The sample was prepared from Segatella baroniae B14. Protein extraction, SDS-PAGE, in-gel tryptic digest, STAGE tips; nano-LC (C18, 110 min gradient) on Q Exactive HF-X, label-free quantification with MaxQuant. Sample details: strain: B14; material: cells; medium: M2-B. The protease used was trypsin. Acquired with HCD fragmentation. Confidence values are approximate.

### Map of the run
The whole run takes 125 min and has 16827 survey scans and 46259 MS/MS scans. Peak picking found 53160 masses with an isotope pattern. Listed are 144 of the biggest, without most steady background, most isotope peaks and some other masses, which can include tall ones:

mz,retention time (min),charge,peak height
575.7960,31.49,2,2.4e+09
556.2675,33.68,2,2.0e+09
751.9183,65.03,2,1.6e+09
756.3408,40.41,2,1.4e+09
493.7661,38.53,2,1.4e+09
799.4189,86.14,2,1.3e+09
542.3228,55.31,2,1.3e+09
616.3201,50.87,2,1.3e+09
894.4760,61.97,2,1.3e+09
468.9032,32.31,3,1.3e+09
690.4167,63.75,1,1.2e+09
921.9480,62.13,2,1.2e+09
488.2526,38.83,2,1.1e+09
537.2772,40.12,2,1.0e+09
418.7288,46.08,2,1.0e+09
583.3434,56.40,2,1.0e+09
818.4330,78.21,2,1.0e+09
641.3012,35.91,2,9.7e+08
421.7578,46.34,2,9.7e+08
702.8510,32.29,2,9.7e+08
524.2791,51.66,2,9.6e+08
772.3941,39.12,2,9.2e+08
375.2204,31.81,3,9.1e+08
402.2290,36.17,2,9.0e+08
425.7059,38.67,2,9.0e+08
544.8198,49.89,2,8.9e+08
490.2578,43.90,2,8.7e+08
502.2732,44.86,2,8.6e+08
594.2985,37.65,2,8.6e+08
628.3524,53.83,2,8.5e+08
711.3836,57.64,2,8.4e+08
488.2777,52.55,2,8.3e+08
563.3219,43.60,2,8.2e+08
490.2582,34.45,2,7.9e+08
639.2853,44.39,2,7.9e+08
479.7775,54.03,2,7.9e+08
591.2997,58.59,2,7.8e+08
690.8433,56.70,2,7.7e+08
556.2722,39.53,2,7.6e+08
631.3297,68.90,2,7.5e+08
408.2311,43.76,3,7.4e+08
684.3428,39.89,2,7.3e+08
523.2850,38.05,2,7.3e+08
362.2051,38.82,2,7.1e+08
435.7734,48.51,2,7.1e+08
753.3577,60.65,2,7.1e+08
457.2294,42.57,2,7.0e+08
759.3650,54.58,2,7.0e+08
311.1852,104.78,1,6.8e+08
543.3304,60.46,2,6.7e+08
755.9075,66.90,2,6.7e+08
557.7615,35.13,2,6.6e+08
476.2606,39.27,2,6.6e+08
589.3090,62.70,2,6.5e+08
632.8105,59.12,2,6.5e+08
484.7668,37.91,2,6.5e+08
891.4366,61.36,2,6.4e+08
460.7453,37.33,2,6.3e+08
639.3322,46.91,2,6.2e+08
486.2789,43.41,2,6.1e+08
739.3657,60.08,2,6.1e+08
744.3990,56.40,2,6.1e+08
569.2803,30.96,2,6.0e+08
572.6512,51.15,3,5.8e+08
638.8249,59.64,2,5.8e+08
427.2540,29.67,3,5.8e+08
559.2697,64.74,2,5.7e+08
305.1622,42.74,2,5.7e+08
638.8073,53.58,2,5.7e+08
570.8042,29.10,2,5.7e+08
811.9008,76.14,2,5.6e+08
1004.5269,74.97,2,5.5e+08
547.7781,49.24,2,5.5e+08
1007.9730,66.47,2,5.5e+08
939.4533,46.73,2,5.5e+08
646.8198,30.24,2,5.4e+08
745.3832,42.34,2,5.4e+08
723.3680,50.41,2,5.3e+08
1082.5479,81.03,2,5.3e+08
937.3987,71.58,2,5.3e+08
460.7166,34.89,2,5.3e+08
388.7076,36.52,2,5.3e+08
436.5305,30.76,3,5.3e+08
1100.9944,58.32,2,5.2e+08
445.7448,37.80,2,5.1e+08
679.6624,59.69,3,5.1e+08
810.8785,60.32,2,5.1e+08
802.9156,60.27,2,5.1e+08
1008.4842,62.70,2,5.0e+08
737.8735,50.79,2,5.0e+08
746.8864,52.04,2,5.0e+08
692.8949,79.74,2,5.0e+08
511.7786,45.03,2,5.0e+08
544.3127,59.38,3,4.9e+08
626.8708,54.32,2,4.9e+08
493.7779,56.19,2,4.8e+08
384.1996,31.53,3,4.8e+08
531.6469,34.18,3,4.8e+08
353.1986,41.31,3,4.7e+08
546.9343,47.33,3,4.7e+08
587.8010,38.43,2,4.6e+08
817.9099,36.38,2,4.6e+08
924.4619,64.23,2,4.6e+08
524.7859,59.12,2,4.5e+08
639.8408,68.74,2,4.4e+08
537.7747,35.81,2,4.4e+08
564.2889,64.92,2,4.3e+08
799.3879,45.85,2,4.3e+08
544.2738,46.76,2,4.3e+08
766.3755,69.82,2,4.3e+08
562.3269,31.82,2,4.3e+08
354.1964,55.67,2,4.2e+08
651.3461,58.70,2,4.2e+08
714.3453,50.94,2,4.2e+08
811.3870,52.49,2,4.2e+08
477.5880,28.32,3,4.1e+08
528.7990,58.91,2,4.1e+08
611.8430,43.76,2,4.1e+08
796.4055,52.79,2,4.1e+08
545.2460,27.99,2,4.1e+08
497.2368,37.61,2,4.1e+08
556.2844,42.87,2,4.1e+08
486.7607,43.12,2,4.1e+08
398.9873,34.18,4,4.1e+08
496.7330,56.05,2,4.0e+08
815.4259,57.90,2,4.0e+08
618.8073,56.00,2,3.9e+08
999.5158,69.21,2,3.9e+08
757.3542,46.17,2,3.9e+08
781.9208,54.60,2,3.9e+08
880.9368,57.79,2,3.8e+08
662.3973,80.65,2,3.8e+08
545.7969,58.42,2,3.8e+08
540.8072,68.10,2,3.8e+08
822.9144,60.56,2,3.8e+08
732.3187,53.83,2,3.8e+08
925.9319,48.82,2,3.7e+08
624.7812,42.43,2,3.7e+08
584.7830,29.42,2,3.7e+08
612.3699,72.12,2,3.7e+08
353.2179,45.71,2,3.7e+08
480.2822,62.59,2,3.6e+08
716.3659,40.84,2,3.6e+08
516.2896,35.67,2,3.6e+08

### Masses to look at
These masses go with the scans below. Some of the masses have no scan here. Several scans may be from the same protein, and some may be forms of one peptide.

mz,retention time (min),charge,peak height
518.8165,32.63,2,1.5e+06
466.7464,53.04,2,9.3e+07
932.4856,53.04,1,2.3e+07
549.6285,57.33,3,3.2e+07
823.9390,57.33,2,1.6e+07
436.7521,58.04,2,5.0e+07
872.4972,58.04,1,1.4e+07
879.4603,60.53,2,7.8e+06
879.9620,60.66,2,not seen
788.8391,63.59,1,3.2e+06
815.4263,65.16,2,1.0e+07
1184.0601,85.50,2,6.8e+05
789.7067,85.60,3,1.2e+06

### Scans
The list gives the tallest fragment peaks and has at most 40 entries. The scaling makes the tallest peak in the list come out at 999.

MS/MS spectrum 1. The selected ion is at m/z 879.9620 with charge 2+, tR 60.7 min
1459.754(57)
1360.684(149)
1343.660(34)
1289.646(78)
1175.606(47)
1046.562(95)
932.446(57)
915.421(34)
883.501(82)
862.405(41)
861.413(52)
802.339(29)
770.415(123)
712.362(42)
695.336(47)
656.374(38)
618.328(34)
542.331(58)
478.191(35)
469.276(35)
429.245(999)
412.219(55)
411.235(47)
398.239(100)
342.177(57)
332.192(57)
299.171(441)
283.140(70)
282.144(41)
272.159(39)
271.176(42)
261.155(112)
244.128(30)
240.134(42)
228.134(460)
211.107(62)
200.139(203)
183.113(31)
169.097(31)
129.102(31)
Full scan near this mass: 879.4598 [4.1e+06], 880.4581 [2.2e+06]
Assignment: NLAVANEYINNIPANK at M+1
Confidence: 0.99
Source protein: Putative RagB/SusD domain protein (PBR_0605, D8DZJ9, Segatella baroniae)
Peaks accounted for: 129.102 = y1-H2O+ | 169.097 = int. PA | 200.139 = a2+ | 211.107 = b2-NH3+ | 228.134 = b2+ | 244.128 = y2-NH3+ | 261.155 = y2+ | 271.176 = a3+ | 282.144 = b3-NH3+ | 283.140 = int. PAN | 299.171 = b3+ | 332.192 = y3+ | 342.177 = int. INN | 398.239 = b4+ | 411.235 = y4-H2O+ | 412.219 = y4-NH3+ | 429.245 = y4+ | 469.276 = b5+ | 478.191 = int. ANEY | 542.331 = y5+ | 656.374 = y6+ | 695.336 = b7-NH3+ | 712.362 = b7+ | 770.415 = y7+ | 883.501 = y8+ | 1046.562 = y9+ | 1175.606 = y10+ | 1289.646 = y11+ | 1343.660 = y12-NH3+ | 1360.684 = y12+ | 1459.754 = y13+

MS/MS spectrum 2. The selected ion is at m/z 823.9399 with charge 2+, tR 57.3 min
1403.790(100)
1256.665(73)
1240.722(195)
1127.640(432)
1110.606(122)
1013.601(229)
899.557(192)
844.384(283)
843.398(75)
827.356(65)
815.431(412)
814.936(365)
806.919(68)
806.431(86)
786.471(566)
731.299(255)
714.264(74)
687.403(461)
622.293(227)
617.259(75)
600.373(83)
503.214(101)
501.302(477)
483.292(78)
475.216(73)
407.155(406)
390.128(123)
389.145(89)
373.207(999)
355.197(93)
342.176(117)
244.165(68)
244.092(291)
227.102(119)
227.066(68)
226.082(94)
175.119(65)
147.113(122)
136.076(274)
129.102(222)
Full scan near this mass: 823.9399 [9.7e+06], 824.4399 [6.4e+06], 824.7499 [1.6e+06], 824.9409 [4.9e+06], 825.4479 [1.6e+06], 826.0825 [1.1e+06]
Assignment: QDYLNNIVSVKPEK
Confidence: 0.99
Source protein: Putative RagB/SusD domain protein (PBR_0605, D8DZJ9, Segatella baroniae)
Peaks accounted for: 129.102 = y1-H2O+ | 136.076 = immonium Y | 147.113 = y1+ | 226.082 = b2-H2O+ | 227.066 = b2-NH3+ | 227.102 = int. PE | 244.092 = b2+ | 342.176 = int. LNN | 355.197 = y3-H2O+ | 373.207 = y3+ | 389.145 = b3-H2O+ | 390.128 = b3-NH3+ | 407.155 = b3+ | 483.292 = y4-H2O+ | 501.302 = y4+ | 503.214 = b4-NH3+ | 600.373 = y5+ | 617.259 = b5-NH3+ | 687.403 = y6+ | 731.299 = b6-NH3+ | 786.471 = y7+ | 814.936 = precursor-H2O++ | 815.431 = precursor-NH3++ | 843.398 = b7-H2O+ | 844.384 = b7-NH3+ | 899.557 = y8+ | 1013.601 = y9+ | 1110.606 = y10-NH3+ | 1127.640 = y10+ | 1240.722 = y11+ | 1256.665 = b11-H2O+ | 1403.790 = y12+

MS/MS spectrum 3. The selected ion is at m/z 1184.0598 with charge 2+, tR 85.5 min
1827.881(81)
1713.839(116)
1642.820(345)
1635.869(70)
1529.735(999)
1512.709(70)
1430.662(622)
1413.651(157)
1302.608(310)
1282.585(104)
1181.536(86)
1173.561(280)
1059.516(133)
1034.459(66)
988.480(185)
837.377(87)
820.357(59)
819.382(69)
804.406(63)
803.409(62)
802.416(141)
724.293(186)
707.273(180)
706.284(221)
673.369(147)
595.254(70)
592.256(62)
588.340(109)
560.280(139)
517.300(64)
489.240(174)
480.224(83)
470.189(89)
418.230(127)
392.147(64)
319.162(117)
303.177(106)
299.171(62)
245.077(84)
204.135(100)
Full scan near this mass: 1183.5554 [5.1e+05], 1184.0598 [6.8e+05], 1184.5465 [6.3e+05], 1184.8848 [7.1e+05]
Assignment: EDFFNAIVQENAWELAGEGAR at M+1
Confidence: 0.99
Source protein: Putative RagB/SusD domain protein (PBR_0605, D8DZJ9, Segatella baroniae)
Peaks accounted for: 245.077 = b2+ | 299.171 = int. NAI | 303.177 = y3+ | 392.147 = b3+ | 480.224 = int. FFNA | 489.240 = y5+ | 560.280 = y6+ | 673.369 = y7+ | 706.284 = b6-H2O+ | 707.273 = b6-NH3+ | 724.293 = b6+ | 802.416 = y8+ | 819.382 = b7-H2O+ | 820.357 = b7-NH3+ | 837.377 = b7+ | 988.480 = y9+ | 1059.516 = y10+ | 1173.561 = y11+ | 1302.608 = y12+ | 1413.651 = y13-NH3+ | 1430.662 = y13+ | 1512.709 = y14-NH3+ | 1529.735 = y14+ | 1642.820 = y15+ | 1713.839 = y16+ | 1827.881 = y17+

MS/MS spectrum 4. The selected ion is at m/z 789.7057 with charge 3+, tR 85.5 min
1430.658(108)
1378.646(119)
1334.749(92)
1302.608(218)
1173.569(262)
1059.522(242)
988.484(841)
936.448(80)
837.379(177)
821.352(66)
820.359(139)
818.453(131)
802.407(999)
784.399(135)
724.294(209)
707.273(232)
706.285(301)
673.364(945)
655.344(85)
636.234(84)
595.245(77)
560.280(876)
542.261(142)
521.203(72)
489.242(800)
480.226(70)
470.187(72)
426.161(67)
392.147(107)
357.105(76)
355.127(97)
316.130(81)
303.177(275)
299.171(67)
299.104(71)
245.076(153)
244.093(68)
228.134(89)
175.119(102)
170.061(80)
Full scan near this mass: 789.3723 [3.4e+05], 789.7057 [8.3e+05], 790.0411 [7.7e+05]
Assignment: EDFFNAIVQENAWELAGEGAR at M+1
Confidence: 0.99
Source protein: Putative RagB/SusD domain protein (PBR_0605, D8DZJ9, Segatella baroniae)
Peaks accounted for: 175.119 = y1+ | 228.134 = int. VQ | 244.093 = int. EN | 245.076 = b2+ | 299.171 = int. NAI | 303.177 = y3+ | 316.130 = int. WE | 392.147 = b3+ | 480.226 = int. FFNA | 489.242 = y5+ | 521.203 = b4-H2O+ | 560.280 = y6+ | 636.234 = b5-NH3+ | 673.364 = y7+ | 706.285 = b6-H2O+ | 707.273 = b6-NH3+ | 724.294 = b6+ | 784.399 = y8-H2O+ | 802.407 = y8+ | 820.359 = b7-NH3+ | 837.379 = b7+ | 936.448 = b8+ | 988.484 = y9+ | 1059.522 = y10+ | 1173.569 = y11+ | 1302.608 = y12+ | 1430.658 = y13+

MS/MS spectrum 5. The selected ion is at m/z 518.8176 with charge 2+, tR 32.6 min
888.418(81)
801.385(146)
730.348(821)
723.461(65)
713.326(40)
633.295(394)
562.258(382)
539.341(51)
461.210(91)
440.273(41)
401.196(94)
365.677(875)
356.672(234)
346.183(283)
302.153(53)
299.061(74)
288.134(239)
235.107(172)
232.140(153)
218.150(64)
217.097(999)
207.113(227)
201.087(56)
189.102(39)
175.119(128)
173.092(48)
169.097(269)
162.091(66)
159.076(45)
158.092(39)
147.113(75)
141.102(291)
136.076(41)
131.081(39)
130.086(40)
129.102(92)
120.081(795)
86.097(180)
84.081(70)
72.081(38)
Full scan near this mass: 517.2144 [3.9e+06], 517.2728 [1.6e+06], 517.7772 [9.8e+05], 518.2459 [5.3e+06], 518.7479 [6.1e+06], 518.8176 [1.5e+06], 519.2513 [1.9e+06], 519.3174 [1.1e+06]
Assignment: EALALVHKR
Confidence: 0.90
Source protein: Putative RagB/SusD domain protein (PBR_0605, D8DZJ9, Segatella baroniae)
Peaks accounted for: 72.081 = immonium V | 84.081 = immonium K-NH3 | 86.097 = immonium L/I | 158.092 = y1-NH3+ | 173.092 = a2+ | 175.119 = y1+ | 201.087 = b2+ | 440.273 = y3+ | 539.341 = y4+ | 723.461 = y6+
Another precursor seems to contribute: FSAPATDNGR, charge 2, m/z 518.25; its peaks: 232.140 = y2+ | 235.107 = b2+ | 346.183 = y3+ | 461.210 = y4+ | 562.258 = y5+ | 633.295 = y6+ | 730.348 = y7+ | 801.385 = y8+ | 888.418 = y9+

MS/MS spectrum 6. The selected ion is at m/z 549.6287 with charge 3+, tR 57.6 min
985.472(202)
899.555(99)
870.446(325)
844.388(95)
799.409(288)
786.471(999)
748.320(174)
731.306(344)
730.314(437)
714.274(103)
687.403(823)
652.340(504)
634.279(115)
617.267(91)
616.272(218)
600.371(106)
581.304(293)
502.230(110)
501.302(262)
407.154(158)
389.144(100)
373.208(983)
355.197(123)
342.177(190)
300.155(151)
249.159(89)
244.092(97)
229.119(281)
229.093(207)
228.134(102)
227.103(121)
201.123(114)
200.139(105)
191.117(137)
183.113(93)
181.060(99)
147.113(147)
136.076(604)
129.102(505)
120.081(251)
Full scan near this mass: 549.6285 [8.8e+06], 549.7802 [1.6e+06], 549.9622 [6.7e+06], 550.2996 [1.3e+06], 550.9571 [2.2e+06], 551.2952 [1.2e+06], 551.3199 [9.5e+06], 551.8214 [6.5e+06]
The same neutral mass as scan 2, in a different charge state and at about the same time. Shared peaks include scan 2's b3+, y1+, y3+, y4+, y5+, y6+, y7+ and y8+.
Assignment: QDYLNNIVSVKPEK
Confidence: 0.99
Source protein: Putative RagB/SusD domain protein (PBR_0605, D8DZJ9, Segatella baroniae)
Peaks accounted for: 129.102 = y1-H2O+ | 136.076 = immonium Y | 147.113 = y1+ | 200.139 = int. LN-CO | 227.103 = int. PE | 228.134 = int. LN | 229.093 = int. NN | 244.092 = b2+ | 342.177 = int. LNN | 355.197 = y3-H2O+ | 373.208 = y3+ | 389.144 = b3-H2O+ | 407.154 = b3+ | 501.302 = y4+ | 502.230 = b4-H2O+ | 600.371 = y5+ | 616.272 = b5-H2O+ | 634.279 = b5+ | 687.403 = y6+ | 730.314 = b6-H2O+ | 748.320 = b6+ | 786.471 = y7+ | 844.388 = b7-NH3+ | 899.555 = y8+
Another precursor seems to contribute: LDAFASVGYR, charge 2, m/z 549.78; its peaks: 229.119 = b2+ | 300.155 = b3+ | 581.304 = y5+ | 652.340 = y6+ | 799.409 = y7+ | 870.446 = y8+ | 985.472 = y9+

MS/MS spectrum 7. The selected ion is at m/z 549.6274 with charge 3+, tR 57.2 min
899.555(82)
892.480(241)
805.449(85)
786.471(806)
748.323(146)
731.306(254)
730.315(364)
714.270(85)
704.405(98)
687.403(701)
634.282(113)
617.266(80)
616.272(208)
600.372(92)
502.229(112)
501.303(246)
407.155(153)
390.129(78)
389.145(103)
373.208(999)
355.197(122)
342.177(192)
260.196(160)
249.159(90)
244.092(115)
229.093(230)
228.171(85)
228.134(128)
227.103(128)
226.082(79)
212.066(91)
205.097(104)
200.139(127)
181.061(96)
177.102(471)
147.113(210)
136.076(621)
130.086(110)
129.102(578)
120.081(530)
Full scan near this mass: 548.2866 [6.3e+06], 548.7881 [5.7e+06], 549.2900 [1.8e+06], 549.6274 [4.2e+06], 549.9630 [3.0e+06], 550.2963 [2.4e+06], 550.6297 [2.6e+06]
Same precursor as scan 6 and at about the same time. Shared peaks include scan 6's b6+, y1+, y3+, y4+, y5+, y6+, y7+ and y8+.
Assignment: QDYLNNIVSVKPEK
Confidence: 0.99
Source protein: Putative RagB/SusD domain protein (PBR_0605, D8DZJ9, Segatella baroniae)
Peaks accounted for: 129.102 = y1-H2O+ | 130.086 = y1-NH3+ | 136.076 = immonium Y | 147.113 = y1+ | 200.139 = int. LN-CO | 226.082 = b2-H2O+ | 227.103 = int. PE | 228.134 = int. LN | 228.171 = int. VK | 229.093 = int. NN | 244.092 = b2+ | 342.177 = int. LNN | 355.197 = y3-H2O+ | 373.208 = y3+ | 389.145 = b3-H2O+ | 390.129 = b3-NH3+ | 407.155 = b3+ | 501.303 = y4+ | 502.229 = b4-H2O+ | 600.372 = y5+ | 616.272 = b5-H2O+ | 634.282 = b5+ | 687.403 = y6+ | 730.315 = b6-H2O+ | 731.306 = b6-NH3+ | 748.323 = b6+ | 786.471 = y7+ | 899.555 = y8+

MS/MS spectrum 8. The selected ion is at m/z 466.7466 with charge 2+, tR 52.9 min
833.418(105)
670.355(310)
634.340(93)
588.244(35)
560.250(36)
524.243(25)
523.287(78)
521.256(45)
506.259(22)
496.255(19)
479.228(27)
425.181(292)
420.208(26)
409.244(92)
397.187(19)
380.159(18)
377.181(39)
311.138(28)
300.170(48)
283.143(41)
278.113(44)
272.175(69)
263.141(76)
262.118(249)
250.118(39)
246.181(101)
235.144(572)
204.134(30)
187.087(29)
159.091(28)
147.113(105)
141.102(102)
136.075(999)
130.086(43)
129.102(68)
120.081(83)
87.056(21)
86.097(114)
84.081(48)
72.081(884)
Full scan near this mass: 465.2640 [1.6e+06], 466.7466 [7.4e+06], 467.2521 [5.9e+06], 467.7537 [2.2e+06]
Assignment: VYFNYVK
Confidence: 0.99
Source protein: Putative RagB/SusD domain protein (PBR_0605, D8DZJ9, Segatella baroniae)
Peaks accounted for: 72.081 = immonium V | 84.081 = immonium K-NH3 | 87.056 = immonium N | 120.081 = immonium F | 129.102 = y1-H2O+ | 130.086 = y1-NH3+ | 136.075 = immonium Y | 147.113 = y1+ | 235.144 = a2+ | 246.181 = y2+ | 250.118 = int. NY-CO | 262.118 = int. FN | 263.141 = b2+ | 278.113 = int. NY | 283.143 = int. YF-CO | 311.138 = int. YF | 377.181 = int. NYV | 409.244 = y3+ | 425.181 = int. YFN | 506.259 = y4-NH3+ | 523.287 = y4+ | 588.244 = int. YFNY | 670.355 = y5+ | 833.418 = y6+

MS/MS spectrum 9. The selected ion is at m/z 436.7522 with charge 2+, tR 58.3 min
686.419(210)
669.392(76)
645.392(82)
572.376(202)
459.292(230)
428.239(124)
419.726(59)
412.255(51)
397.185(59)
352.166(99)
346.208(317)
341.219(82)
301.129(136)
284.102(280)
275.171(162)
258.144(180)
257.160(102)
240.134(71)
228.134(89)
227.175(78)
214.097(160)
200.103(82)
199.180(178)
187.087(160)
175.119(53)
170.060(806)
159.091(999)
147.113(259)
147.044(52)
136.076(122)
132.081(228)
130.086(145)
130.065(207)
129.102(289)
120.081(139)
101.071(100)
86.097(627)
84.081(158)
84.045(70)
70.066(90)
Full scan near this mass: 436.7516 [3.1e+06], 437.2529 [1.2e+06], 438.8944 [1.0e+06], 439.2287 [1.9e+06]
Assignment: WNLLAQK
Confidence: 0.99
Source protein: Putative RagB/SusD domain protein (PBR_0605, D8DZJ9, Segatella baroniae)
Peaks accounted for: 84.045 = immonium Q-NH3 | 84.081 = immonium K-NH3 | 86.097 = immonium L/I | 101.071 = immonium Q | 129.102 = y1-H2O+ | 130.086 = y1-NH3+ | 147.113 = y1+ | 159.091 = immonium W | 199.180 = int. LL-CO | 200.103 = int. AQ | 227.175 = int. LL | 228.134 = int. NL | 257.160 = y2-H2O+ | 258.144 = y2-NH3+ | 275.171 = y2+ | 284.102 = b2-NH3+ | 301.129 = b2+ | 341.219 = int. NLL | 346.208 = y3+ | 397.185 = b3-NH3+ | 412.255 = int. NLLA | 428.239 = precursor-NH3++ | 459.292 = y4+ | 572.376 = y5+ | 669.392 = y6-NH3+ | 686.419 = y6+

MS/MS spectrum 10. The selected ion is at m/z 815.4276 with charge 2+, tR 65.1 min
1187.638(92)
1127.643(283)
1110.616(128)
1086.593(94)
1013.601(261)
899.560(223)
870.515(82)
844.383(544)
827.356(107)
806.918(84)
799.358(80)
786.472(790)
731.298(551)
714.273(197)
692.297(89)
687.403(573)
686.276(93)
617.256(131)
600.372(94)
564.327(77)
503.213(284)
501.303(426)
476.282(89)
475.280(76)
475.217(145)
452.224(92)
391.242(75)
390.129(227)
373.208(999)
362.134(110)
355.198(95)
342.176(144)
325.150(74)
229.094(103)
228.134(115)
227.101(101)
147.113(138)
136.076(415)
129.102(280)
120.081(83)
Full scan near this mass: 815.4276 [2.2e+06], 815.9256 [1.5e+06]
Relative to scan 7, the neutral mass is about 17.02 Da lighter. The peaks in common include that scan's y1+, y3+, y4+, y5+, y6+, y7+ and y8+. Moved by the same mass: that scan's b3+ to 390.129, b5+ to 617.256, b6+ to 731.298.
Assignment: [Gln->pyro-Glu]-QDYLNNIVSVKPEK
Confidence: 0.99
Source protein: Putative RagB/SusD domain protein (PBR_0605, D8DZJ9, Segatella baroniae)
Peaks accounted for: 129.102 = y1-H2O+ | 136.076 = immonium Y | 147.113 = y1+ | 227.101 = int. PE | 228.134 = int. LN | 229.094 = int. NN | 342.176 = int. LNN | 355.198 = y3-H2O+ | 362.134 = a3+ | 373.208 = y3+ | 390.129 = b3+ | 475.217 = a4+ | 501.303 = y4+ | 503.213 = b4+ | 564.327 = y10++ | 600.372 = y5+ | 617.256 = b5+ | 687.403 = y6+ | 714.273 = b6-NH3+ | 731.298 = b6+ | 786.472 = y7+ | 806.918 = precursor-NH3++ | 827.356 = b7-NH3+ | 844.383 = b7+ | 899.560 = y8+ | 1013.601 = y9+ | 1110.616 = y10-NH3+ | 1127.643 = y10+

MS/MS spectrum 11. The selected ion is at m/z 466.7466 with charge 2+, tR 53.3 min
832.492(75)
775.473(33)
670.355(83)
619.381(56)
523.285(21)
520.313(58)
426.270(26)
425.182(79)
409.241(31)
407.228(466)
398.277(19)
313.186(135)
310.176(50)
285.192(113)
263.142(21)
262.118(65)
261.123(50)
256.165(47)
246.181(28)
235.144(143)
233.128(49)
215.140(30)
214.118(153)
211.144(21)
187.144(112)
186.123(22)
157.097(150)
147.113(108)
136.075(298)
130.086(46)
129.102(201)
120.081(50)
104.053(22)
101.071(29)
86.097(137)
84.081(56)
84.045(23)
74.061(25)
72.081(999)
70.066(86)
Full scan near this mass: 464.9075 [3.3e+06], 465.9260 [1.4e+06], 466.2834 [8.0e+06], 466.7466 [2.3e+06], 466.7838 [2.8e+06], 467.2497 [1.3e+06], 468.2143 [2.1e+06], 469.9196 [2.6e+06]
The same precursor as scan 8 and at about the same time. The peaks in common include scan 8's b2+, y1+, y2+, y3+, y4+ and y5+.
Assignment: VYFNYVK
Confidence: 0.98
Source protein: Putative RagB/SusD domain protein (PBR_0605, D8DZJ9, Segatella baroniae)
Peaks accounted for: 72.081 = immonium V | 84.081 = immonium K-NH3 | 120.081 = immonium F | 129.102 = y1-H2O+ | 130.086 = y1-NH3+ | 136.075 = immonium Y | 147.113 = y1+ | 235.144 = a2+ | 246.181 = y2+ | 262.118 = int. FN | 263.142 = b2+ | 409.241 = y3+ | 425.182 = int. YFN | 523.285 = y4+ | 670.355 = y5+
Another precursor seems to contribute: VGGVVIPYK, charge 2, m/z 466.28; its peaks: 157.097 = b2+ | 214.118 = b3+ | 310.176 = y2+ | 313.186 = b4+ | 407.228 = y3+ | 520.313 = y4+ | 619.381 = y5+ | 775.473 = y7+ | 832.492 = y8+

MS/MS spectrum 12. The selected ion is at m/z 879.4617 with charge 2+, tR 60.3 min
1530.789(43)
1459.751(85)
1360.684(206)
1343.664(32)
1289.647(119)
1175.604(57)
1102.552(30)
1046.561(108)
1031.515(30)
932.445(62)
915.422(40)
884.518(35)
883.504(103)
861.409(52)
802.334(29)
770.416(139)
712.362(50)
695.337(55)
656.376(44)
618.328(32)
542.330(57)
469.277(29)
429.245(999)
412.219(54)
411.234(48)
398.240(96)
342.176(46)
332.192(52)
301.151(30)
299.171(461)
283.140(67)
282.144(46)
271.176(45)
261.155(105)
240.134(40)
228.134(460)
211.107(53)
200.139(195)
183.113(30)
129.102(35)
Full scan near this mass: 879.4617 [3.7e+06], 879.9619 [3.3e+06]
Assignment: NLAVANEYINNIPANK
Confidence: 0.99
Source protein: Putative RagB/SusD domain protein (PBR_0605, D8DZJ9, Segatella baroniae)
Peaks accounted for: 129.102 = y1-H2O+ | 200.139 = a2+ | 211.107 = b2-NH3+ | 228.134 = b2+ | 261.155 = y2+ | 271.176 = a3+ | 282.144 = b3-NH3+ | 283.140 = int. PAN | 299.171 = b3+ | 332.192 = y3+ | 342.176 = int. INN | 398.240 = b4+ | 411.234 = y4-H2O+ | 412.219 = y4-NH3+ | 429.245 = y4+ | 469.277 = b5+ | 542.330 = y5+ | 656.376 = y6+ | 695.337 = b7-NH3+ | 712.362 = b7+ | 770.416 = y7+ | 883.504 = y8+ | 1046.561 = y9+ | 1102.552 = b10+ | 1175.604 = y10+ | 1289.647 = y11+ | 1343.664 = y12-NH3+ | 1360.684 = y12+ | 1459.751 = y13+ | 1530.789 = y14+

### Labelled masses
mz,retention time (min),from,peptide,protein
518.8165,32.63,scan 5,EALALVHKR,Putative RagB/SusD domain protein (D8DZJ9)
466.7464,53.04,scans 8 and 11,VYFNYVK,Putative RagB/SusD domain protein (D8DZJ9)
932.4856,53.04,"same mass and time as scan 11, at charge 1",VYFNYVK,Putative RagB/SusD domain protein (D8DZJ9)
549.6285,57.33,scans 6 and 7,QDYLNNIVSVKPEK,Putative RagB/SusD domain protein (D8DZJ9)
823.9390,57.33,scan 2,QDYLNNIVSVKPEK,Putative RagB/SusD domain protein (D8DZJ9)
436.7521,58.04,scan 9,WNLLAQK,Putative RagB/SusD domain protein (D8DZJ9)
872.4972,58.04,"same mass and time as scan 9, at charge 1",WNLLAQK,Putative RagB/SusD domain protein (D8DZJ9)
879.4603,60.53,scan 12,NLAVANEYINNIPANK,Putative RagB/SusD domain protein (D8DZJ9)
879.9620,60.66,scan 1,NLAVANEYINNIPANK at M+1,Putative RagB/SusD domain protein (D8DZJ9)
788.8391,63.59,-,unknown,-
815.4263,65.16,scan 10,[Gln->pyro-Glu]-QDYLNNIVSVKPEK,Putative RagB/SusD domain protein (D8DZJ9)
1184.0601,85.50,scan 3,EDFFNAIVQENAWELAGEGAR at M+1,Putative RagB/SusD domain protein (D8DZJ9)
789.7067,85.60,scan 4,EDFFNAIVQENAWELAGEGAR at M+1,Putative RagB/SusD domain protein (D8DZJ9)

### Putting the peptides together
- Scans 1, 2, 3, 4, 5, 6, 7, 8, 9, 10, 11 and 12: 6 peptides of Putative RagB/SusD domain protein (PBR_0605, D8DZJ9, Segatella baroniae). These scans cover residues 484-492, 496-532, 539-545 and 551-571 of its 666 residues.